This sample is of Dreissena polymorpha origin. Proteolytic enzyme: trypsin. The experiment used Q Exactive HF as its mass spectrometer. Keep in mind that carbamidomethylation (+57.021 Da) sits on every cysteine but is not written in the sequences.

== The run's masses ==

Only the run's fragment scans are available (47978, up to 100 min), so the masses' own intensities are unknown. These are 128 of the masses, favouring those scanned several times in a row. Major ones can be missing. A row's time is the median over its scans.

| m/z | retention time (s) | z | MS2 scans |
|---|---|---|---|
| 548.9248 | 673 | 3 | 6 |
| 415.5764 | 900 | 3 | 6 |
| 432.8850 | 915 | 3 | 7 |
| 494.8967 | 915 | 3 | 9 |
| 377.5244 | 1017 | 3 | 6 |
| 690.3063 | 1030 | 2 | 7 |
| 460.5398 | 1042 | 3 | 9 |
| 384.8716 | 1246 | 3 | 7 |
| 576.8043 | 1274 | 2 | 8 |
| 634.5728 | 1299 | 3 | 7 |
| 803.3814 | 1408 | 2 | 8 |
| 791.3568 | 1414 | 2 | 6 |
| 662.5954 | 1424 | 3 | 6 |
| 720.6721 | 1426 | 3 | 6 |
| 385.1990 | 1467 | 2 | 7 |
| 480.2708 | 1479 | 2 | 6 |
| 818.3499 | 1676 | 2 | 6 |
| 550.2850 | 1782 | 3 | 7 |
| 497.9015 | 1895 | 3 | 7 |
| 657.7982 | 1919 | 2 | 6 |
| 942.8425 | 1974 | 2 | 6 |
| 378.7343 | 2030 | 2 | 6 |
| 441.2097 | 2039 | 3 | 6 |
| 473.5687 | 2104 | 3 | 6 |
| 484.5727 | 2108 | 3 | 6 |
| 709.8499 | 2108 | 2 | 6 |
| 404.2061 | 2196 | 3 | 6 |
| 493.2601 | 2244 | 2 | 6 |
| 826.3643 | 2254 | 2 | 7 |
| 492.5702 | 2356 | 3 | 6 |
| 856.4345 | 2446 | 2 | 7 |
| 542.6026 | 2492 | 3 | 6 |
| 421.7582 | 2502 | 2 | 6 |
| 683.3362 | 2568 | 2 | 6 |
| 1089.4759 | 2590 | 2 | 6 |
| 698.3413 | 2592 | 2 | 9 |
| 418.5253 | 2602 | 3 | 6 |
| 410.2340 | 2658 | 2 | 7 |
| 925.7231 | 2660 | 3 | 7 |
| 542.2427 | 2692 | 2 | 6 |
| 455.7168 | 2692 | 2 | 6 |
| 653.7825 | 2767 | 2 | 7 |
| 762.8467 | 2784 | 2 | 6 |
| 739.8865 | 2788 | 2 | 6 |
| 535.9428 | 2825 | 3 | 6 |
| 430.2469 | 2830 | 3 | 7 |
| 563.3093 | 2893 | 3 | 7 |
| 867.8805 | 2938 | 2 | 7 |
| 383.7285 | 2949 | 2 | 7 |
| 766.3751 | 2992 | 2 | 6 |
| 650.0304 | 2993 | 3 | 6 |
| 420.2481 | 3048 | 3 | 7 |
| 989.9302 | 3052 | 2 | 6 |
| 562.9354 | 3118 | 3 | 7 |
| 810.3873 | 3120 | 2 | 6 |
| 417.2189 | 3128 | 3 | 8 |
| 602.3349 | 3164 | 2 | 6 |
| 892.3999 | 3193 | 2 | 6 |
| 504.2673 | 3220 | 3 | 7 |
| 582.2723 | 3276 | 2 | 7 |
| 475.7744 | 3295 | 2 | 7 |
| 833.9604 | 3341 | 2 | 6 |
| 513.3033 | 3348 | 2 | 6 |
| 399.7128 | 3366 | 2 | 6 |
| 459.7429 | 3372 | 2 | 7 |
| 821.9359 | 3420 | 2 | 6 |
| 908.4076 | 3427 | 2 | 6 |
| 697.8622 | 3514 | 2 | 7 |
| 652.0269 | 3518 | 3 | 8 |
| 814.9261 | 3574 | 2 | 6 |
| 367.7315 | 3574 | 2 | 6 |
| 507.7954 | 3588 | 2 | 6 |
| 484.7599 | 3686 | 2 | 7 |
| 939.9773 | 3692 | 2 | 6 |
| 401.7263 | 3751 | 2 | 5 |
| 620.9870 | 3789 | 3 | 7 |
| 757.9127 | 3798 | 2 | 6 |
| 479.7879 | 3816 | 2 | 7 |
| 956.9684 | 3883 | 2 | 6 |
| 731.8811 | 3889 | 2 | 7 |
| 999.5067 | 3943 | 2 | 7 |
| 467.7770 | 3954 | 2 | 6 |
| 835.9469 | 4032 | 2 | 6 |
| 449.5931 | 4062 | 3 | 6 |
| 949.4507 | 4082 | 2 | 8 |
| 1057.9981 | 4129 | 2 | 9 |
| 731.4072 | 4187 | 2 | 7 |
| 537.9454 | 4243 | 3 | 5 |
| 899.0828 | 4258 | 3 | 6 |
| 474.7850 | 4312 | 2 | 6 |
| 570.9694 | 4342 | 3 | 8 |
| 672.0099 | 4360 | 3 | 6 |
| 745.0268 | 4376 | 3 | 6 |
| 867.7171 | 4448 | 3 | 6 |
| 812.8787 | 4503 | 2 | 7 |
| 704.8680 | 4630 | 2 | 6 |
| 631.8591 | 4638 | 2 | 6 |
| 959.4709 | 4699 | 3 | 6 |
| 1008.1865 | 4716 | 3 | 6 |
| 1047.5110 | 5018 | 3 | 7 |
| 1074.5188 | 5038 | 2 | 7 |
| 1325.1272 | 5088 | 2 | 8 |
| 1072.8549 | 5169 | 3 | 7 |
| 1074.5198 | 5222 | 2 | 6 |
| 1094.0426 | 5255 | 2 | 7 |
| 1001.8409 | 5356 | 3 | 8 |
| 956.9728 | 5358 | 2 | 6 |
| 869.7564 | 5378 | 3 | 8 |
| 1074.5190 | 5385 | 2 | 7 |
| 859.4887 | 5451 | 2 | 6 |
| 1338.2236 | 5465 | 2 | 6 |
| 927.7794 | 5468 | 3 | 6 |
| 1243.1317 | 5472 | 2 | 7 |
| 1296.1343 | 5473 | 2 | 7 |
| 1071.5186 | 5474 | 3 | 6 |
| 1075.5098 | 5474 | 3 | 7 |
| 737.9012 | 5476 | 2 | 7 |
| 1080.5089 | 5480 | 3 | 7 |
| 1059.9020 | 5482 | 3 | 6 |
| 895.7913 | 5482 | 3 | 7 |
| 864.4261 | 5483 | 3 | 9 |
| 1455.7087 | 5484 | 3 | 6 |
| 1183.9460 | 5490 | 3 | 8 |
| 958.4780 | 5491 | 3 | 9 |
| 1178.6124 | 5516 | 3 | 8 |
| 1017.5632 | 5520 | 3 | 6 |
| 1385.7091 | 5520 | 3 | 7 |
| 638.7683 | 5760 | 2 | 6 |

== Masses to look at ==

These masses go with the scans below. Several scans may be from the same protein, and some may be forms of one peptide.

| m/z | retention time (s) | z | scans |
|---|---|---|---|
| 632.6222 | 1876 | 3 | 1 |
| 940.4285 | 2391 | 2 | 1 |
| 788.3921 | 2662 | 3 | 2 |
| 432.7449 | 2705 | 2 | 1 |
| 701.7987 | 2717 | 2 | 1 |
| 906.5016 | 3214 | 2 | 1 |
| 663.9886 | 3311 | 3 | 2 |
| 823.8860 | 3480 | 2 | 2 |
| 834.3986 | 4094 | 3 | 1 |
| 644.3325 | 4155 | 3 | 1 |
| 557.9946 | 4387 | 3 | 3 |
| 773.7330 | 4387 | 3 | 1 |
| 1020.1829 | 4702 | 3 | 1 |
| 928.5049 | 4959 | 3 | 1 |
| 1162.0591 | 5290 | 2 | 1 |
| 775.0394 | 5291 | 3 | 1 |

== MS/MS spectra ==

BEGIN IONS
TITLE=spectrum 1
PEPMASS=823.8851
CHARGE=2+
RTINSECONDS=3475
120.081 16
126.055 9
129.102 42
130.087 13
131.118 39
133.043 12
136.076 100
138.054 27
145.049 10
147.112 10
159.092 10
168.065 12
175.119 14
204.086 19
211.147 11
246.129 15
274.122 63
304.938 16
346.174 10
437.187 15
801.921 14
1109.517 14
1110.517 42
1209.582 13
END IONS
Putative IDs: unassigned

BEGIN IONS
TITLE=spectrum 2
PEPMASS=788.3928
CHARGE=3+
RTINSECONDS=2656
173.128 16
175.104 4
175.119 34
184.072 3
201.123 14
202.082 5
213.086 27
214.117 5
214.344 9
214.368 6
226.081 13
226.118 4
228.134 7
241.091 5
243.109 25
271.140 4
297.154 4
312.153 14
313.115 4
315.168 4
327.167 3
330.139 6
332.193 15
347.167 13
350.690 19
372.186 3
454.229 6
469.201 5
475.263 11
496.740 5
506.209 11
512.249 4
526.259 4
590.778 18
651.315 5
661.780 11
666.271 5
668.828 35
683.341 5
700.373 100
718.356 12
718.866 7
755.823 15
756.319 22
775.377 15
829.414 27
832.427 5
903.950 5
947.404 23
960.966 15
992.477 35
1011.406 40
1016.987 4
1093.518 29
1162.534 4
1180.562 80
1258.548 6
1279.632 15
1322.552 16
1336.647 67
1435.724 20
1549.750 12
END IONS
Putative IDs:
#1 ISNQNGSLNVGVSTYEPQKGDR [99%]
From: Transcobalamin-like C-terminal domain-containing protein (DPMN_089122, A0A9D4KVD0)
Identified fragments:
m/z 173.128: a(2)
m/z 175.119: y(1)
m/z 184.072: internal SN-H2O
m/z 201.123: b(2)
m/z 202.082: internal SN
m/z 214.117: internal NV
m/z 226.118: internal PQ
m/z 228.134: internal LN
m/z 243.109: internal NQ
m/z 271.140: internal NVG
m/z 297.154: b(3)-H2O
m/z 315.168: b(3)
m/z 330.139: y(3)-NH3
m/z 347.167: y(3)
m/z 350.690: y(6)++
m/z 372.186: internal NGSL
m/z 475.263: y(4)
m/z 496.740: y(8)++
m/z 526.259: internal PQKGD
m/z 590.778: y(10)++
m/z 668.828: y(12)++
m/z 683.341: y(6)-NH3
m/z 700.373: y(6)
m/z 718.356: y(13)++
m/z 775.377: y(14)++
m/z 829.414: y(7)
m/z 903.950: y(17)++
m/z 960.966: y(18)++
m/z 992.477: y(8)
m/z 1093.518: y(9)
m/z 1162.534: y(10)-H2O
m/z 1180.562: y(10)
m/z 1279.632: y(11)
m/z 1336.647: y(12)
m/z 1435.724: y(13)
m/z 1549.750: y(14)

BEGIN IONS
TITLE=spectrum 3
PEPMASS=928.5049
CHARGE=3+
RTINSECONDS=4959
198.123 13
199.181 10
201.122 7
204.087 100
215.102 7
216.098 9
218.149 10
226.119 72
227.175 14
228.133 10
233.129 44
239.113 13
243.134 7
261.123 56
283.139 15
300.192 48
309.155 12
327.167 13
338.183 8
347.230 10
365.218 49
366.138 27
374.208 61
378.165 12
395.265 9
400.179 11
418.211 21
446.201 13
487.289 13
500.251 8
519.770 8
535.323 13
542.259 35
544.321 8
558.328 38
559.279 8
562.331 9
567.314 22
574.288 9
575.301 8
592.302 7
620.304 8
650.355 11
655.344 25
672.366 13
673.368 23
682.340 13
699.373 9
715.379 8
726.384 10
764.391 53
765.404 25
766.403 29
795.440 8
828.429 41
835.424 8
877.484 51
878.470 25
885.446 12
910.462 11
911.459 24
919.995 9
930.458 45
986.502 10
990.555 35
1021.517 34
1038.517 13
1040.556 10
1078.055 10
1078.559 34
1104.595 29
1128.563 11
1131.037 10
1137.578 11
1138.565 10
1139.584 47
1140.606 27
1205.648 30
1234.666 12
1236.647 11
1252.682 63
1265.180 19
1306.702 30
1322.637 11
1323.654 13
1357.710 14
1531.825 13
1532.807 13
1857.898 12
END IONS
Putative IDs:
#1 VDYITVHTPLIPQTTNLINDAVFAK [99%]
From: phosphoglycerate dehydrogenase (DPMN_057570, A0A9D4C0G7)
Identified fragments:
m/z 201.122: y(2)-NH3
m/z 215.102: b(2)
m/z 218.149: y(2)
m/z 309.155: internal PQT-H2O
m/z 327.167: internal PQT
m/z 338.183: internal TVH
m/z 365.218: y(3)
m/z 378.165: b(3)
m/z 400.179: internal NDAV
m/z 535.323: y(5)
m/z 542.259: internal PQTTN
m/z 574.288: b(5)-H2O
m/z 592.302: b(5)
m/z 650.355: y(6)
m/z 655.344: internal PQTTNL
m/z 673.368: b(6)-H2O
m/z 764.391: y(7)
m/z 766.403: y(14)++
m/z 828.429: b(7)
m/z 877.484: y(8)
m/z 911.459: b(8)-H2O
m/z 990.555: y(9)
m/z 1104.595: y(10)
m/z 1205.648: y(11)
m/z 1234.666: b(11)-H2O
m/z 1252.682: b(11)
m/z 1306.702: y(12)
m/z 1531.825: y(14)

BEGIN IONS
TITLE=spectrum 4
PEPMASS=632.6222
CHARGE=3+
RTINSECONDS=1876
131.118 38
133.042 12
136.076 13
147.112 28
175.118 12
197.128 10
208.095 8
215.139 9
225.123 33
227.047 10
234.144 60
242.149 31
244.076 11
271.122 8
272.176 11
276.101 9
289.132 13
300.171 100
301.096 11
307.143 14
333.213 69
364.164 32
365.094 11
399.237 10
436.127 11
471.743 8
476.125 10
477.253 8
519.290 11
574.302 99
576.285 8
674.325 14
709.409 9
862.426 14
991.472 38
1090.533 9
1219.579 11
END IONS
Putative IDs:
#1 LQCM(ox)GAEVECKPIGCK [99%]
From: EGF-like domain-containing protein (DPMN_153807, A0A9D4J994)
Identified fragments:
m/z 133.042: imm(C(cam))
m/z 147.112: y(1)
m/z 225.123: b(2)-NH3
m/z 242.149: b(2)
m/z 276.101: internal M(ox)GA
m/z 289.132: y(2)-H2O
m/z 307.143: y(2)
m/z 364.164: y(3)
m/z 365.094: internal CM(ox)G
m/z 477.253: y(4)
m/z 574.302: y(5)
m/z 674.325: y(12)++
m/z 862.426: y(7)
m/z 991.472: y(8)
m/z 1090.533: y(9)
m/z 1219.579: y(10)

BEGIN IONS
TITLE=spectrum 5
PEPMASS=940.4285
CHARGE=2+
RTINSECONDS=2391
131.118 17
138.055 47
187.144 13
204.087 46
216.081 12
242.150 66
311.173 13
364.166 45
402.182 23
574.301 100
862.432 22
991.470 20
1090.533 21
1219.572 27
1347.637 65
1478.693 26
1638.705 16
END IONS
Relative to scan 4, this peptide measures about 16.00 Da lighter. Recurring here: that scan's b(2), y(3), y(5), y(7), y(8), y(9) and y(10).
Putative IDs:
#1 LQCMGAEVECKPIGCK [99%]
From: EGF-like domain-containing protein (DPMN_153807, A0A9D4J994)
Identified fragments:
m/z 242.150: b(2)
m/z 364.166: y(3)
m/z 402.182: b(3)
m/z 574.301: y(5)
m/z 862.432: y(7)
m/z 991.470: y(8)
m/z 1090.533: y(9)
m/z 1219.572: y(10)
m/z 1347.637: y(12)
m/z 1478.693: y(13)
m/z 1638.705: y(14)

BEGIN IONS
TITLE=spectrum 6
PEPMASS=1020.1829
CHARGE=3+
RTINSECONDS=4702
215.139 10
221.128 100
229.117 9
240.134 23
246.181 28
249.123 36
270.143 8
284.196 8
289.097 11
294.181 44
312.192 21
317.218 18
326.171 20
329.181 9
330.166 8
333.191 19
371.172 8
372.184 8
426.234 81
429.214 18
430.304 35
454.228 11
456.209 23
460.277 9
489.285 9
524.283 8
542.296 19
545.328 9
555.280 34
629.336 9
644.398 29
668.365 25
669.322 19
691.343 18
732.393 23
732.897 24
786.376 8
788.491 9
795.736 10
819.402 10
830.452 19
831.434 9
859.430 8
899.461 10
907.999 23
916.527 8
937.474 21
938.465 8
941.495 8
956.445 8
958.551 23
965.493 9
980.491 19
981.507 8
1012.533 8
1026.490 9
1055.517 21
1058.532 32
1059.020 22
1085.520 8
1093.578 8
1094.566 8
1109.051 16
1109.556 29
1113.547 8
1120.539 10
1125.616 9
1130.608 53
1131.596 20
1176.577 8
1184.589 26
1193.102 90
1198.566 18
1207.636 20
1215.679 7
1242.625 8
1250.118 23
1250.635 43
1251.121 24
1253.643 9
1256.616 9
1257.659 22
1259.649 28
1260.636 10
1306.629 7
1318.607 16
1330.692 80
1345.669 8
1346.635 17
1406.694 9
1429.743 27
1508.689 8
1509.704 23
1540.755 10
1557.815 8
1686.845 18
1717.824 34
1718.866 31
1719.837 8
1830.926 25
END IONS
Putative IDs:
#1 TFPTINPATGEVICQVAEGDKADVDLAVK [99%]
From: aldehyde dehydrogenase (NAD(+)) (DPMN_103504, A0A9D4HA63)
Identified fragments:
m/z 215.139: internal TI
m/z 221.128: a(2)
m/z 229.117: internal EV
m/z 246.181: y(2)
m/z 249.123: b(2)
m/z 270.143: internal PAT
m/z 284.196: internal LAV
m/z 289.097: internal CQ
m/z 294.181: internal PTI-H2O
m/z 312.192: internal PTI
m/z 317.218: y(3)
m/z 329.181: internal TIN
m/z 426.234: internal PTIN
m/z 429.214: b(4)-H2O
m/z 430.304: y(4)
m/z 456.209: internal PATGE
m/z 542.296: b(5)-H2O
m/z 545.328: y(5)
m/z 555.280: internal PATGEV
m/z 644.398: y(6)
m/z 830.452: y(8)
m/z 859.430: y(16)++
m/z 937.474: y(27)+++
m/z 958.551: y(9)
m/z 965.493: y(18)++
m/z 1058.532: y(20)++
m/z 1109.051: y(21)++
m/z 1109.556: y(21)++ isotope
m/z 1130.608: y(11)
m/z 1184.589: y(23)-NH3++
m/z 1193.102: y(23)++
m/z 1242.625: y(12)-NH3
m/z 1250.118: y(24)++
m/z 1259.649: y(12)
m/z 1306.629: b(25)-NH3++
m/z 1330.692: y(13)
m/z 1429.743: y(14)
m/z 1540.755: y(15)-NH3
m/z 1557.815: y(15)
m/z 1717.824: y(16)
m/z 1830.926: y(17)

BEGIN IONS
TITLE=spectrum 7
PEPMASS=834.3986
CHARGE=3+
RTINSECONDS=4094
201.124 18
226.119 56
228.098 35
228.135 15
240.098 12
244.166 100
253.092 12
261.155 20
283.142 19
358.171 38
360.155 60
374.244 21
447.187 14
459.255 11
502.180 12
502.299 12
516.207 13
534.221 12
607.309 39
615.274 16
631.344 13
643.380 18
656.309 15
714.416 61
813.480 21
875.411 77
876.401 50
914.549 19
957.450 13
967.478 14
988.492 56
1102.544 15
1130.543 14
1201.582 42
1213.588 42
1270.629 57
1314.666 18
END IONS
Putative IDs:
#1 AVGDPFDSSVQQGPQIDEEQLNK [90%]
From: Omega-crystallin (DPMN_137936, A0A9D4G6D6)
Identified fragments:
m/z 228.135: b(3)
m/z 261.155: y(2)
m/z 283.142: internal QGP
m/z 360.155: internal DPF
m/z 374.244: y(3)
m/z 447.187: internal PFDS
m/z 502.180: internal DEEQ
m/z 502.299: y(4)
m/z 534.221: internal PFDSS
m/z 607.309: y(10)++
m/z 631.344: y(5)
m/z 875.411: y(7)
m/z 957.450: b(10)-H2O
m/z 988.492: y(8)
m/z 1213.588: y(10)
m/z 1270.629: y(11)

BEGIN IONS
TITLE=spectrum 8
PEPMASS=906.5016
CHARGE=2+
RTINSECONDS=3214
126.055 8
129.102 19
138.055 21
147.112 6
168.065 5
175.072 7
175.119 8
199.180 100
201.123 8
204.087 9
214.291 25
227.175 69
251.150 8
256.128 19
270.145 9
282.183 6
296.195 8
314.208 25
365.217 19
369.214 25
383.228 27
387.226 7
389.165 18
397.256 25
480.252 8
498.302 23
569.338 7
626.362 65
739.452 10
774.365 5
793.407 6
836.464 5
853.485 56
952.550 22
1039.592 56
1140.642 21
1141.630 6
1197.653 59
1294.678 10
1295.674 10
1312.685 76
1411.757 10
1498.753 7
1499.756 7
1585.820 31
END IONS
Putative IDs:
#1 ILSSVDGTSVNIGATHIK [99%]
From: Sushi domain-containing protein (DPMN_061121, A0A9D4C788)
Identified fragments:
m/z 129.102: y(1)-H2O
m/z 147.112: y(1)
m/z 175.072: internal SS
m/z 199.180: a(2)
m/z 201.123: internal LS
m/z 227.175: b(2)
m/z 251.150: internal HI
m/z 296.195: b(3)-H2O
m/z 314.208: b(3)
m/z 383.228: b(4)-H2O
m/z 387.226: internal LSSV
m/z 389.165: internal SSVD
m/z 397.256: y(3)
m/z 498.302: y(4)
m/z 569.338: y(5)
m/z 626.362: y(6)
m/z 739.452: y(7)
m/z 793.407: y(16)++
m/z 836.464: y(8)-NH3
m/z 853.485: y(8)
m/z 952.550: y(9)
m/z 1039.592: y(10)
m/z 1140.642: y(11)
m/z 1197.653: y(12)
m/z 1294.678: y(13)-H2O
m/z 1295.674: y(13)-NH3
m/z 1312.685: y(13)
m/z 1411.757: y(14)
m/z 1585.820: y(16)

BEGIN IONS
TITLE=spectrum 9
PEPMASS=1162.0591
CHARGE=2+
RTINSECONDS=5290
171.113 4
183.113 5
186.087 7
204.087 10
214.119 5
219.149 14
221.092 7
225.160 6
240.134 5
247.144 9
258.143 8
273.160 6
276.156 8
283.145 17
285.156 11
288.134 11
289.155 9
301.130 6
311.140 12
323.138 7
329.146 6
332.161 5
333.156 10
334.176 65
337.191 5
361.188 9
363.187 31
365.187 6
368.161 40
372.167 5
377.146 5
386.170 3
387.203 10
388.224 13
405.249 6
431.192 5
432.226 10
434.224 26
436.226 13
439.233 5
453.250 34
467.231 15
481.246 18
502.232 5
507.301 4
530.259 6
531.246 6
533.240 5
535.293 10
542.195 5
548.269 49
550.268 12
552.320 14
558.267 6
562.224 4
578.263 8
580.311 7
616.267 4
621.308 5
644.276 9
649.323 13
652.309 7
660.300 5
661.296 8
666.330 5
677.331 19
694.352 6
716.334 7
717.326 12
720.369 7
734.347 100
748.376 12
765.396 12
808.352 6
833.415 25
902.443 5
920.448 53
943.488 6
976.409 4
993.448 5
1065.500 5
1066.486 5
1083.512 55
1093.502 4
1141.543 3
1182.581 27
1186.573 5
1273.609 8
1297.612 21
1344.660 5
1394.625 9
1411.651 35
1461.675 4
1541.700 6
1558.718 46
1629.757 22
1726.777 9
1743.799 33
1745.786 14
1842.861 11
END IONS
Putative IDs:
#1 LGYFVNAFNDVYSVWNASEK [99%]
From: Transcobalamin-like C-terminal domain-containing protein (DPMN_089122, A0A9D4KVD0)
Identified fragments:
m/z 171.113: b(2)
m/z 186.087: internal NA
m/z 214.119: internal VN
m/z 219.149: internal FV-CO
m/z 221.092: internal GY
m/z 247.144: internal FV
m/z 258.143: y(2)-H2O
m/z 276.156: y(2)
m/z 283.145: internal YF-CO
m/z 285.156: internal VNA
m/z 301.130: internal WN
m/z 311.140: internal YF
m/z 329.146: internal NDV
m/z 333.156: internal NAF
m/z 334.176: b(3)
m/z 361.188: internal FVN
m/z 363.187: y(3)
m/z 368.161: internal GYF
m/z 372.167: internal WNA
m/z 377.146: internal FND
m/z 432.226: internal FVNA
m/z 434.224: y(4)
m/z 453.250: a(4)
m/z 467.231: internal GYFV
m/z 481.246: b(4)
m/z 530.259: y(5)-H2O
m/z 531.246: y(5)-NH3
m/z 548.269: y(5)
m/z 552.320: a(5)
m/z 580.311: b(5)
m/z 677.331: b(6)-NH3
m/z 694.352: b(6)
m/z 716.334: y(6)-H2O
m/z 717.326: y(6)-NH3
m/z 734.347: y(6)
m/z 765.396: b(7)
m/z 833.415: y(7)
m/z 902.443: y(8)-H2O
m/z 920.448: y(8)
m/z 1065.500: y(9)-H2O
m/z 1066.486: y(9)-NH3
m/z 1083.512: y(9)
m/z 1141.543: b(10)
m/z 1182.581: y(10)
m/z 1297.612: y(11)
m/z 1394.625: y(12)-NH3
m/z 1411.651: y(12)
m/z 1541.700: y(13)-NH3
m/z 1558.718: y(13)
m/z 1629.757: y(14)
m/z 1726.777: y(15)-NH3
m/z 1743.799: y(15)
m/z 1842.861: y(16)

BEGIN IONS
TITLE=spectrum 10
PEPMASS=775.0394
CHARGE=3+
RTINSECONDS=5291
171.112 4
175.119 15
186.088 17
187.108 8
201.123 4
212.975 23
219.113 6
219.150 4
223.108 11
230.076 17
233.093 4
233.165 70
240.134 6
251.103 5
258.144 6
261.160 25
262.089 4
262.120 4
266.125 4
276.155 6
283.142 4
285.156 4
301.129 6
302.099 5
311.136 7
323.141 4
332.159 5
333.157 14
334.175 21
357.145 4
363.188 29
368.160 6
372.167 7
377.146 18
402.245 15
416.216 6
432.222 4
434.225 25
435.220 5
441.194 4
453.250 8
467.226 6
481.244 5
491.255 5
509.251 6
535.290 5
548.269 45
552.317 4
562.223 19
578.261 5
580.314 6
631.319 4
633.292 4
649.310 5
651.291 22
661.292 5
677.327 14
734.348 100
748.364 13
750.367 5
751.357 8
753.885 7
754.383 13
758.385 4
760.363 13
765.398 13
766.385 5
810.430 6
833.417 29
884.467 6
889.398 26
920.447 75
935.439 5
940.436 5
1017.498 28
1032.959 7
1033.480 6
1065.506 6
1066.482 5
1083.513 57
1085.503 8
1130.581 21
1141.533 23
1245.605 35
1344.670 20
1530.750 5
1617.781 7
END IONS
The same neutral mass as scan 9, in a different charge state and at about the same time. Shared peaks include scan 9's y(2), y(3), y(4), y(5), y(6), y(7), y(8) and y(9).
Putative IDs:
#1 LGYFVNAFNDVYSVWNASEK [99%]
From: Transcobalamin-like C-terminal domain-containing protein (DPMN_089122, A0A9D4KVD0)
Identified fragments:
m/z 171.112: b(2)
m/z 186.088: internal NA
m/z 187.108: internal SV
m/z 219.113: internal AF
m/z 223.108: internal YS-CO
m/z 230.076: internal ND
m/z 233.093: internal YS-H2O
m/z 251.103: internal YS
m/z 258.144: y(2)-H2O
m/z 262.120: internal FN
m/z 266.125: y(5)-NH3++
m/z 276.155: y(2)
m/z 285.156: internal VNA
m/z 301.129: internal WN
m/z 333.157: internal NAF
m/z 334.175: b(3)
m/z 363.188: y(3)
m/z 368.160: internal GYF
m/z 372.167: internal WNA
m/z 377.146: internal FND
m/z 416.216: y(4)-H2O
m/z 432.222: internal FVNA
m/z 434.225: y(4)
m/z 453.250: a(4)
m/z 467.226: internal GYFV
m/z 481.244: b(4)
m/z 548.269: y(5)
m/z 552.317: a(5)
m/z 580.314: b(5)
m/z 649.310: y(11)++
m/z 677.327: b(6)-NH3
m/z 734.348: y(6)
m/z 748.364: b(7)-NH3
m/z 765.398: b(7)
m/z 833.417: y(7)
m/z 920.447: y(8)
m/z 1065.506: y(9)-H2O
m/z 1066.482: y(9)-NH3
m/z 1083.513: y(9)
m/z 1141.533: b(10)
Further peaks fit a co-eluting peptide: FLADCTSWVDIKEENDLNR (3+, m/z 775.70): y(1) 175.119, b(2) 261.160, y(3) 402.245, y(5) 631.319, y(6) 760.363, y(7) 889.398, y(8) 1017.498, y(9) 1130.581, y(10) 1245.605, y(11) 1344.670, y(12) 1530.750, y(13) 1617.781

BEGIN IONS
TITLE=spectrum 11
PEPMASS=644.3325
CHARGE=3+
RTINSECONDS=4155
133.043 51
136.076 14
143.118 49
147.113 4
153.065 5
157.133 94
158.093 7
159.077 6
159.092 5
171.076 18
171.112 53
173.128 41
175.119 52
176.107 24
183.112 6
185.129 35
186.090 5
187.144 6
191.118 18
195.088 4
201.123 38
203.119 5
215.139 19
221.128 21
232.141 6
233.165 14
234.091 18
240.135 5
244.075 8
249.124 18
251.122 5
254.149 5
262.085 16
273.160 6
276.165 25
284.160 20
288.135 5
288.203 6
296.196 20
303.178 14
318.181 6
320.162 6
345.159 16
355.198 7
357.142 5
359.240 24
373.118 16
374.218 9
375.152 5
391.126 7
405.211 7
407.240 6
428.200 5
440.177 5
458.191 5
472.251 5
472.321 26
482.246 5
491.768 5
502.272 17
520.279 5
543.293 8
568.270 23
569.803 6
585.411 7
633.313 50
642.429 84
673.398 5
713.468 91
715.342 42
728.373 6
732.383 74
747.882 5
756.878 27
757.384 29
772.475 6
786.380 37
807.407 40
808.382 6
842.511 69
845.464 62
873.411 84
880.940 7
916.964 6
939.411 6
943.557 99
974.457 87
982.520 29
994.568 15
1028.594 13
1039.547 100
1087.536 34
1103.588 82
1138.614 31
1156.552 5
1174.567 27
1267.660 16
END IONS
Putative IDs:
#1 VAFTGSTEVGHLVMQAAGR [99%]
From: Omega-crystallin (DPMN_137936, A0A9D4G6D6)
Identified fragments:
m/z 143.118: a(2)
m/z 158.093: y(1)-NH3
m/z 171.112: b(2)
m/z 175.119: y(1)
m/z 232.141: y(2)
m/z 303.178: y(3)
m/z 318.181: b(3)
m/z 320.162: internal AFT
m/z 374.218: y(4)
m/z 375.152: internal GSTE
m/z 407.240: internal VGHL
m/z 491.768: y(9)++
m/z 502.272: y(5)
m/z 520.279: y(10)++
m/z 633.313: y(6)
m/z 728.373: y(14)++
m/z 732.383: y(7)
m/z 747.882: y(15)-H2O++
m/z 756.878: y(15)++
m/z 757.384: y(15)++ isotope
m/z 807.407: y(16)++
m/z 845.464: y(8)
m/z 880.940: y(17)++
m/z 982.520: y(9)
m/z 1039.547: y(10)
m/z 1138.614: y(11)
m/z 1267.660: y(12)
Further peaks fit a co-eluting peptide: LSLTSAFYETR (2+, m/z 644.33): b(2) 201.123, y(2) 276.165, y(3) 405.211, y(4) 568.270, y(5) 715.342, y(6) 786.380, y(7) 873.411, y(8) 974.457, y(9) 1087.536, y(10) 1174.567

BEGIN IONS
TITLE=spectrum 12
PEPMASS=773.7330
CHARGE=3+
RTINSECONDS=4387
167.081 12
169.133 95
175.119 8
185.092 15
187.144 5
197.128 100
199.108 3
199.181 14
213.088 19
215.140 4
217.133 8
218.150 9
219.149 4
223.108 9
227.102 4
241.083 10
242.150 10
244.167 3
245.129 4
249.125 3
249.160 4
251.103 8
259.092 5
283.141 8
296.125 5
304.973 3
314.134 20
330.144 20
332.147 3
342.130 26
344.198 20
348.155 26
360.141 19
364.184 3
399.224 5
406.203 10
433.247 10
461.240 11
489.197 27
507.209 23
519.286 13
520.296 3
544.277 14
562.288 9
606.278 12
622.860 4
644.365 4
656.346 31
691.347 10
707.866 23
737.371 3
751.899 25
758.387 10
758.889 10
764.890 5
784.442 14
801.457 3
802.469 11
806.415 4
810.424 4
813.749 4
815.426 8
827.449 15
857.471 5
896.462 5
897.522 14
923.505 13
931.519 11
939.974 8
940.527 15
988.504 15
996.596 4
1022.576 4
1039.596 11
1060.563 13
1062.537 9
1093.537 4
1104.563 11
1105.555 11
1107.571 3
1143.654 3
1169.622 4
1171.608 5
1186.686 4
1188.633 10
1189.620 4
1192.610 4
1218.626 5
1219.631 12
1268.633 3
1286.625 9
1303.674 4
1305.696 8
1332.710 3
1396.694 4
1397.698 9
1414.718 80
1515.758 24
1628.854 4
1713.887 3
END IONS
Putative IDs:
#1 PVFPSYLTPEQEEELRSVAK [99%]
From: Fructose-bisphosphate aldolase (DPMN_014595, A0A9D4N9G8)
Identified fragments:
m/z 169.133: a(2)
m/z 197.128: b(2)
m/z 218.150: y(2)
m/z 330.144: internal PSY-H2O
m/z 344.198: b(3)
m/z 348.155: internal PSY
m/z 364.184: internal SYL
m/z 461.240: internal PSYL
m/z 562.288: internal PSYLT
m/z 691.347: b(6)
m/z 707.866: y(12)++
m/z 758.387: y(13)++
m/z 758.889: y(13)++ isotope
m/z 802.469: y(7)
m/z 806.415: y(14)-NH3++
m/z 896.462: y(15)++
m/z 931.519: y(8)
m/z 939.974: y(16)++
m/z 988.504: y(17)++
m/z 1060.563: y(9)
m/z 1171.608: y(10)-NH3
m/z 1188.633: y(10)
m/z 1396.694: y(12)-H2O
m/z 1397.698: y(12)-NH3
m/z 1414.718: y(12)
m/z 1515.758: y(13)
m/z 1628.854: y(14)

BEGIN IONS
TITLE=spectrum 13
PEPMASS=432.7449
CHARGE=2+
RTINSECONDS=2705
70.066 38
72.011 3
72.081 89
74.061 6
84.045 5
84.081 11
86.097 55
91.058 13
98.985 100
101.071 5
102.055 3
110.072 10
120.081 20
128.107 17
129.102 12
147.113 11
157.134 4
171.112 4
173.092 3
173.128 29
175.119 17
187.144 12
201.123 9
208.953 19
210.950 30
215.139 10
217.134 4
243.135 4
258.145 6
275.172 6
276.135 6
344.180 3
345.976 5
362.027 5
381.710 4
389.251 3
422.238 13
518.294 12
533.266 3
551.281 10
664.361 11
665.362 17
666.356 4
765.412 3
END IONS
Putative IDs: unassigned

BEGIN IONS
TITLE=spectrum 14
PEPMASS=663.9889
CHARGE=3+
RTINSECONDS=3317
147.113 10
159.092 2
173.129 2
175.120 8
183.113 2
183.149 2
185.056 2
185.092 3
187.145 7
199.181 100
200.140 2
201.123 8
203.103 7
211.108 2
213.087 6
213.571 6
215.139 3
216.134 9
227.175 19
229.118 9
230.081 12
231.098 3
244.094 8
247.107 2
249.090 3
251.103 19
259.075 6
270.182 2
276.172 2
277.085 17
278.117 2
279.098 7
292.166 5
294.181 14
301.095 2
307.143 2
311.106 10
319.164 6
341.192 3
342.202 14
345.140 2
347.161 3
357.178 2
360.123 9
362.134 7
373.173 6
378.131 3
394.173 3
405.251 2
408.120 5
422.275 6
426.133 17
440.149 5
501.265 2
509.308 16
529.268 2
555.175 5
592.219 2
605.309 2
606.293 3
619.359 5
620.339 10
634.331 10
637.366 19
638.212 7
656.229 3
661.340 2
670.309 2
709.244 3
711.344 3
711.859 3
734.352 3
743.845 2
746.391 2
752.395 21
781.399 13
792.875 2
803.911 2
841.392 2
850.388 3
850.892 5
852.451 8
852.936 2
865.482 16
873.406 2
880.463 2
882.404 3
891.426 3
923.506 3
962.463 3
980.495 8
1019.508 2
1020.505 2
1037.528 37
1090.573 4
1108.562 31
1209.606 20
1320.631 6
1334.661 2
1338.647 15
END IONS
Putative IDs:
#1 LIDYM(ox)ETAGDIDQSKFK [99%]
From: Transcobalamin-like C-terminal domain-containing protein (DPMN_089122, A0A9D4KVD0)
Identified fragments:
m/z 147.113: y(1)
m/z 199.181: a(2)
m/z 201.123: internal ID-CO
m/z 203.103: internal ET-CO
m/z 213.087: internal ET-H2O
m/z 216.134: internal SK
m/z 227.175: b(2)
m/z 229.118: internal ID
m/z 231.098: internal ET
m/z 244.094: internal DQ
m/z 249.090: internal M(ox)E-CO
m/z 251.103: internal DY-CO
m/z 259.075: internal M(ox)E-H2O
m/z 276.172: y(2)-H2O
m/z 277.085: internal M(ox)E
m/z 279.098: internal DY
m/z 294.181: y(2)
m/z 311.106: internal YM(ox)
m/z 342.202: b(3)
m/z 345.140: internal TAGD
m/z 357.178: internal IDQ
m/z 360.123: internal M(ox)ET-H2O
m/z 378.131: internal M(ox)ET
m/z 405.251: y(3)-NH3
m/z 422.275: y(3)
m/z 426.133: internal DYM(ox)
m/z 440.149: internal YM(ox)E
m/z 509.308: y(4)
m/z 555.175: internal DYM(ox)E
m/z 605.309: y(11)++
m/z 619.359: y(5)-H2O
m/z 620.339: y(5)-NH3
m/z 637.366: y(5)
m/z 752.395: y(6)
m/z 865.482: y(7)
m/z 980.495: y(8)
m/z 1019.508: y(9)-H2O
m/z 1020.505: y(9)-NH3
m/z 1037.528: y(9)
m/z 1108.562: y(10)
m/z 1209.606: y(11)
m/z 1320.631: y(12)-H2O
m/z 1338.647: y(12)

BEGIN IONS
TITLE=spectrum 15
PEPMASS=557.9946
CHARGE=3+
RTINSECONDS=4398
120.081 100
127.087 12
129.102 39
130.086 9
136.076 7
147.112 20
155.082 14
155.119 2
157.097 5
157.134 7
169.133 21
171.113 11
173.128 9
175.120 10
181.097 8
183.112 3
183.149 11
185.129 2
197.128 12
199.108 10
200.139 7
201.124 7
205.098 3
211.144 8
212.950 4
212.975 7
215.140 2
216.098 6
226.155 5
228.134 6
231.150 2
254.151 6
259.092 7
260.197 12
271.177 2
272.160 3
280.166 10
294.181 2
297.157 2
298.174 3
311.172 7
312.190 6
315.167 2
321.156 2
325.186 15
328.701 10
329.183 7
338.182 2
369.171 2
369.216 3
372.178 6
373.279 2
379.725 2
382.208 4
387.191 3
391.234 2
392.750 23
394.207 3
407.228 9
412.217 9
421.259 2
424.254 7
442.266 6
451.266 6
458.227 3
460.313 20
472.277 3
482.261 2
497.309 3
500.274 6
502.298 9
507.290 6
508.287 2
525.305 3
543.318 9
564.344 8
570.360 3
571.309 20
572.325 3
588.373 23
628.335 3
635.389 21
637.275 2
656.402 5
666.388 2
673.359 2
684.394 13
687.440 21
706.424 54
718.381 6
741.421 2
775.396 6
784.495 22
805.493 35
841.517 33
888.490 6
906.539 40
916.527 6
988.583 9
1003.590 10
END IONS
Putative IDs:
#1 IAKEEIFGPVQSILK [99%]
From: Omega-crystallin (DPMN_137936, A0A9D4G6D6)
Identified fragments:
m/z 120.081: imm(F)
m/z 129.102: y(1)-H2O
m/z 130.086: y(1)-NH3
m/z 147.112: y(1)
m/z 157.134: a(2)
m/z 185.129: b(2)
m/z 254.151: internal GPV
m/z 260.197: y(2)
m/z 297.157: internal VQS-H2O
m/z 311.172: internal AKE-H2O
m/z 315.167: internal VQS
m/z 325.186: internal PVQ
m/z 329.183: internal AKE
m/z 372.178: internal EEI
m/z 373.279: y(3)
m/z 382.208: internal GPVQ
m/z 387.191: internal KEE
m/z 392.750: y(7)++
m/z 407.228: b(7)-H2O++
m/z 412.217: internal PVQS
m/z 421.259: y(8)++
m/z 424.254: b(4)-H2O
m/z 442.266: b(4)
m/z 458.227: internal AKEE
m/z 460.313: y(4)
m/z 500.274: internal KEEI
m/z 525.305: internal PVQSI
m/z 543.318: a(5)
m/z 570.360: y(5)-H2O
m/z 571.309: b(5)
m/z 588.373: y(5)
m/z 656.402: a(6)
m/z 666.388: b(6)-H2O
m/z 684.394: b(6)
m/z 687.440: y(6)
m/z 784.495: y(7)
m/z 841.517: y(8)
m/z 888.490: b(8)
m/z 988.583: y(9)
Further peaks fit a co-eluting peptide: LPTVAAIIYR (2+, m/z 558.84): y(1) 175.120, b(2) 211.144, b(3) 312.190, y(2) 338.182, y(3) 451.266, y(5) 635.389, y(6) 706.424, y(7) 805.493, y(8) 906.539, y(9) 1003.590

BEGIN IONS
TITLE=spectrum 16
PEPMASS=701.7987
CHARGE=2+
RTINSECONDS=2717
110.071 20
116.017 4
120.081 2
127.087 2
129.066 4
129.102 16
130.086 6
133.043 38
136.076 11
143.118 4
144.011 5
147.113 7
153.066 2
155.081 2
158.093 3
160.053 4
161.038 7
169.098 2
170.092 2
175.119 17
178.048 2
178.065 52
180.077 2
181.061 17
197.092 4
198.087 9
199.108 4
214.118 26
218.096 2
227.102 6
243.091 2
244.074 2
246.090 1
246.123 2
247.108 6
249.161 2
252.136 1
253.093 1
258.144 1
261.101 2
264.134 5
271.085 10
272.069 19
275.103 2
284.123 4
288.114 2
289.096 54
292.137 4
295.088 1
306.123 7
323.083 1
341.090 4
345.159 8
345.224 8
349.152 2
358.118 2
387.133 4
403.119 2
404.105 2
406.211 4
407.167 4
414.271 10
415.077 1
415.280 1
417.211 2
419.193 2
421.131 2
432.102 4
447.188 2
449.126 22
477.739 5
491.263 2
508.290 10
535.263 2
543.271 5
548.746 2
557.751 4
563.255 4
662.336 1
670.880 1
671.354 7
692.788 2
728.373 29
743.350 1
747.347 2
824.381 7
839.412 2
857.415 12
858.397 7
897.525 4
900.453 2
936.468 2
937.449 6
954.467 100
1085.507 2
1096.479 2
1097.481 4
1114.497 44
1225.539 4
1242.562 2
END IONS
Putative IDs:
#1 CQCPEGYYGLR [99%]
From: EGF-like domain-containing protein (DPMN_153807, A0A9D4J994)
Identified fragments:
m/z 133.043: a(1)
m/z 136.076: imm(Y)
m/z 158.093: y(1)-NH3
m/z 175.119: y(1)
m/z 199.108: internal PE-CO
m/z 227.102: internal PE
m/z 261.101: a(2)
m/z 271.085: b(2)-H2O
m/z 272.069: b(2)-NH3
m/z 284.123: internal PEG
m/z 289.096: b(2)
m/z 345.224: y(3)
m/z 387.133: internal CPE
m/z 421.131: a(3)
m/z 432.102: b(3)-NH3
m/z 447.188: internal PEGY
m/z 449.126: b(3)
m/z 477.739: y(8)++
m/z 491.263: y(4)-NH3
m/z 508.290: y(4)
m/z 548.746: y(9)-H2O++
m/z 557.751: y(9)++
m/z 671.354: y(5)
m/z 692.788: parent-H2O++
m/z 728.373: y(6)
m/z 839.412: y(7)-H2O
m/z 857.415: y(7)
m/z 936.468: y(8)-H2O
m/z 937.449: y(8)-NH3
m/z 954.467: y(8)
m/z 1096.479: y(9)-H2O
m/z 1097.481: y(9)-NH3
m/z 1114.497: y(9)
m/z 1225.539: y(10)-NH3
m/z 1242.562: y(10)

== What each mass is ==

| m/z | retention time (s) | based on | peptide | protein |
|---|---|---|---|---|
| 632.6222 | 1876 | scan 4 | LQCM(ox)GAEVECKPIGCK | EGF-like domain-containing protein (A0A9D4J994) |
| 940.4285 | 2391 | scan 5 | LQCMGAEVECKPIGCK | EGF-like domain-containing protein (A0A9D4J994) |
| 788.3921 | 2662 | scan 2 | ISNQNGSLNVGVSTYEPQKGDR | Transcobalamin-like C-terminal domain-containing protein (A0A9D4KVD0) |
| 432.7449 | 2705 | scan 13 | not assigned | - |
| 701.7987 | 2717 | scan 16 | CQCPEGYYGLR | EGF-like domain-containing protein (A0A9D4J994) |
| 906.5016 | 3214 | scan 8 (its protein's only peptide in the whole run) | ILSSVDGTSVNIGATHIK | Sushi domain-containing protein (A0A9D4C788) (rests on one peptide) |
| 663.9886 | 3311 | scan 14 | LIDYM(ox)ETAGDIDQSKFK | Transcobalamin-like C-terminal domain-containing protein (A0A9D4KVD0) |
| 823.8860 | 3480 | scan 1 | not assigned | - |
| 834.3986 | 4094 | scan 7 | AVGDPFDSSVQQGPQIDEEQLNK | Omega-crystallin (A0A9D4G6D6) |
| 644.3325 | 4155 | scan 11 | VAFTGSTEVGHLVMQAAGR | Omega-crystallin (A0A9D4G6D6) |
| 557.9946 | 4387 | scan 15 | IAKEEIFGPVQSILK | Omega-crystallin (A0A9D4G6D6) |
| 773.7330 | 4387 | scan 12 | PVFPSYLTPEQEEELRSVAK | Fructose-bisphosphate aldolase (A0A9D4N9G8) |
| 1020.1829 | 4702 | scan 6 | TFPTINPATGEVICQVAEGDKADVDLAVK | aldehyde dehydrogenase (NAD(+)) (A0A9D4HA63) |
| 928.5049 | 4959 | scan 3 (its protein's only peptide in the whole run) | VDYITVHTPLIPQTTNLINDAVFAK | phosphoglycerate dehydrogenase (A0A9D4C0G7) (rests on one peptide) |
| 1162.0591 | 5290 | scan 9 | LGYFVNAFNDVYSVWNASEK | Transcobalamin-like C-terminal domain-containing protein (A0A9D4KVD0) |
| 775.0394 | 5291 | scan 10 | LGYFVNAFNDVYSVWNASEK | Transcobalamin-like C-terminal domain-containing protein (A0A9D4KVD0) |

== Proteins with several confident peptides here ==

- Scans 2, 9, 10 and 14: 3 peptides of Transcobalamin-like C-terminal domain-containing protein (DPMN_089122, A0A9D4KVD0). These scans cover residues 61-77, 86-105 and 110-131 of its 139 residues.
- Scans 4, 5 and 16: 2 peptides of EGF-like domain-containing protein (DPMN_153807, A0A9D4J994). These scans cover residues 107-117 and 265-280 of its 525 residues.
- Scans 7, 11 and 15: 3 peptides of Omega-crystallin (DPMN_137936, A0A9D4G6D6). These scans cover residues 233-251, 322-344 and 387-401 of its 492 residues.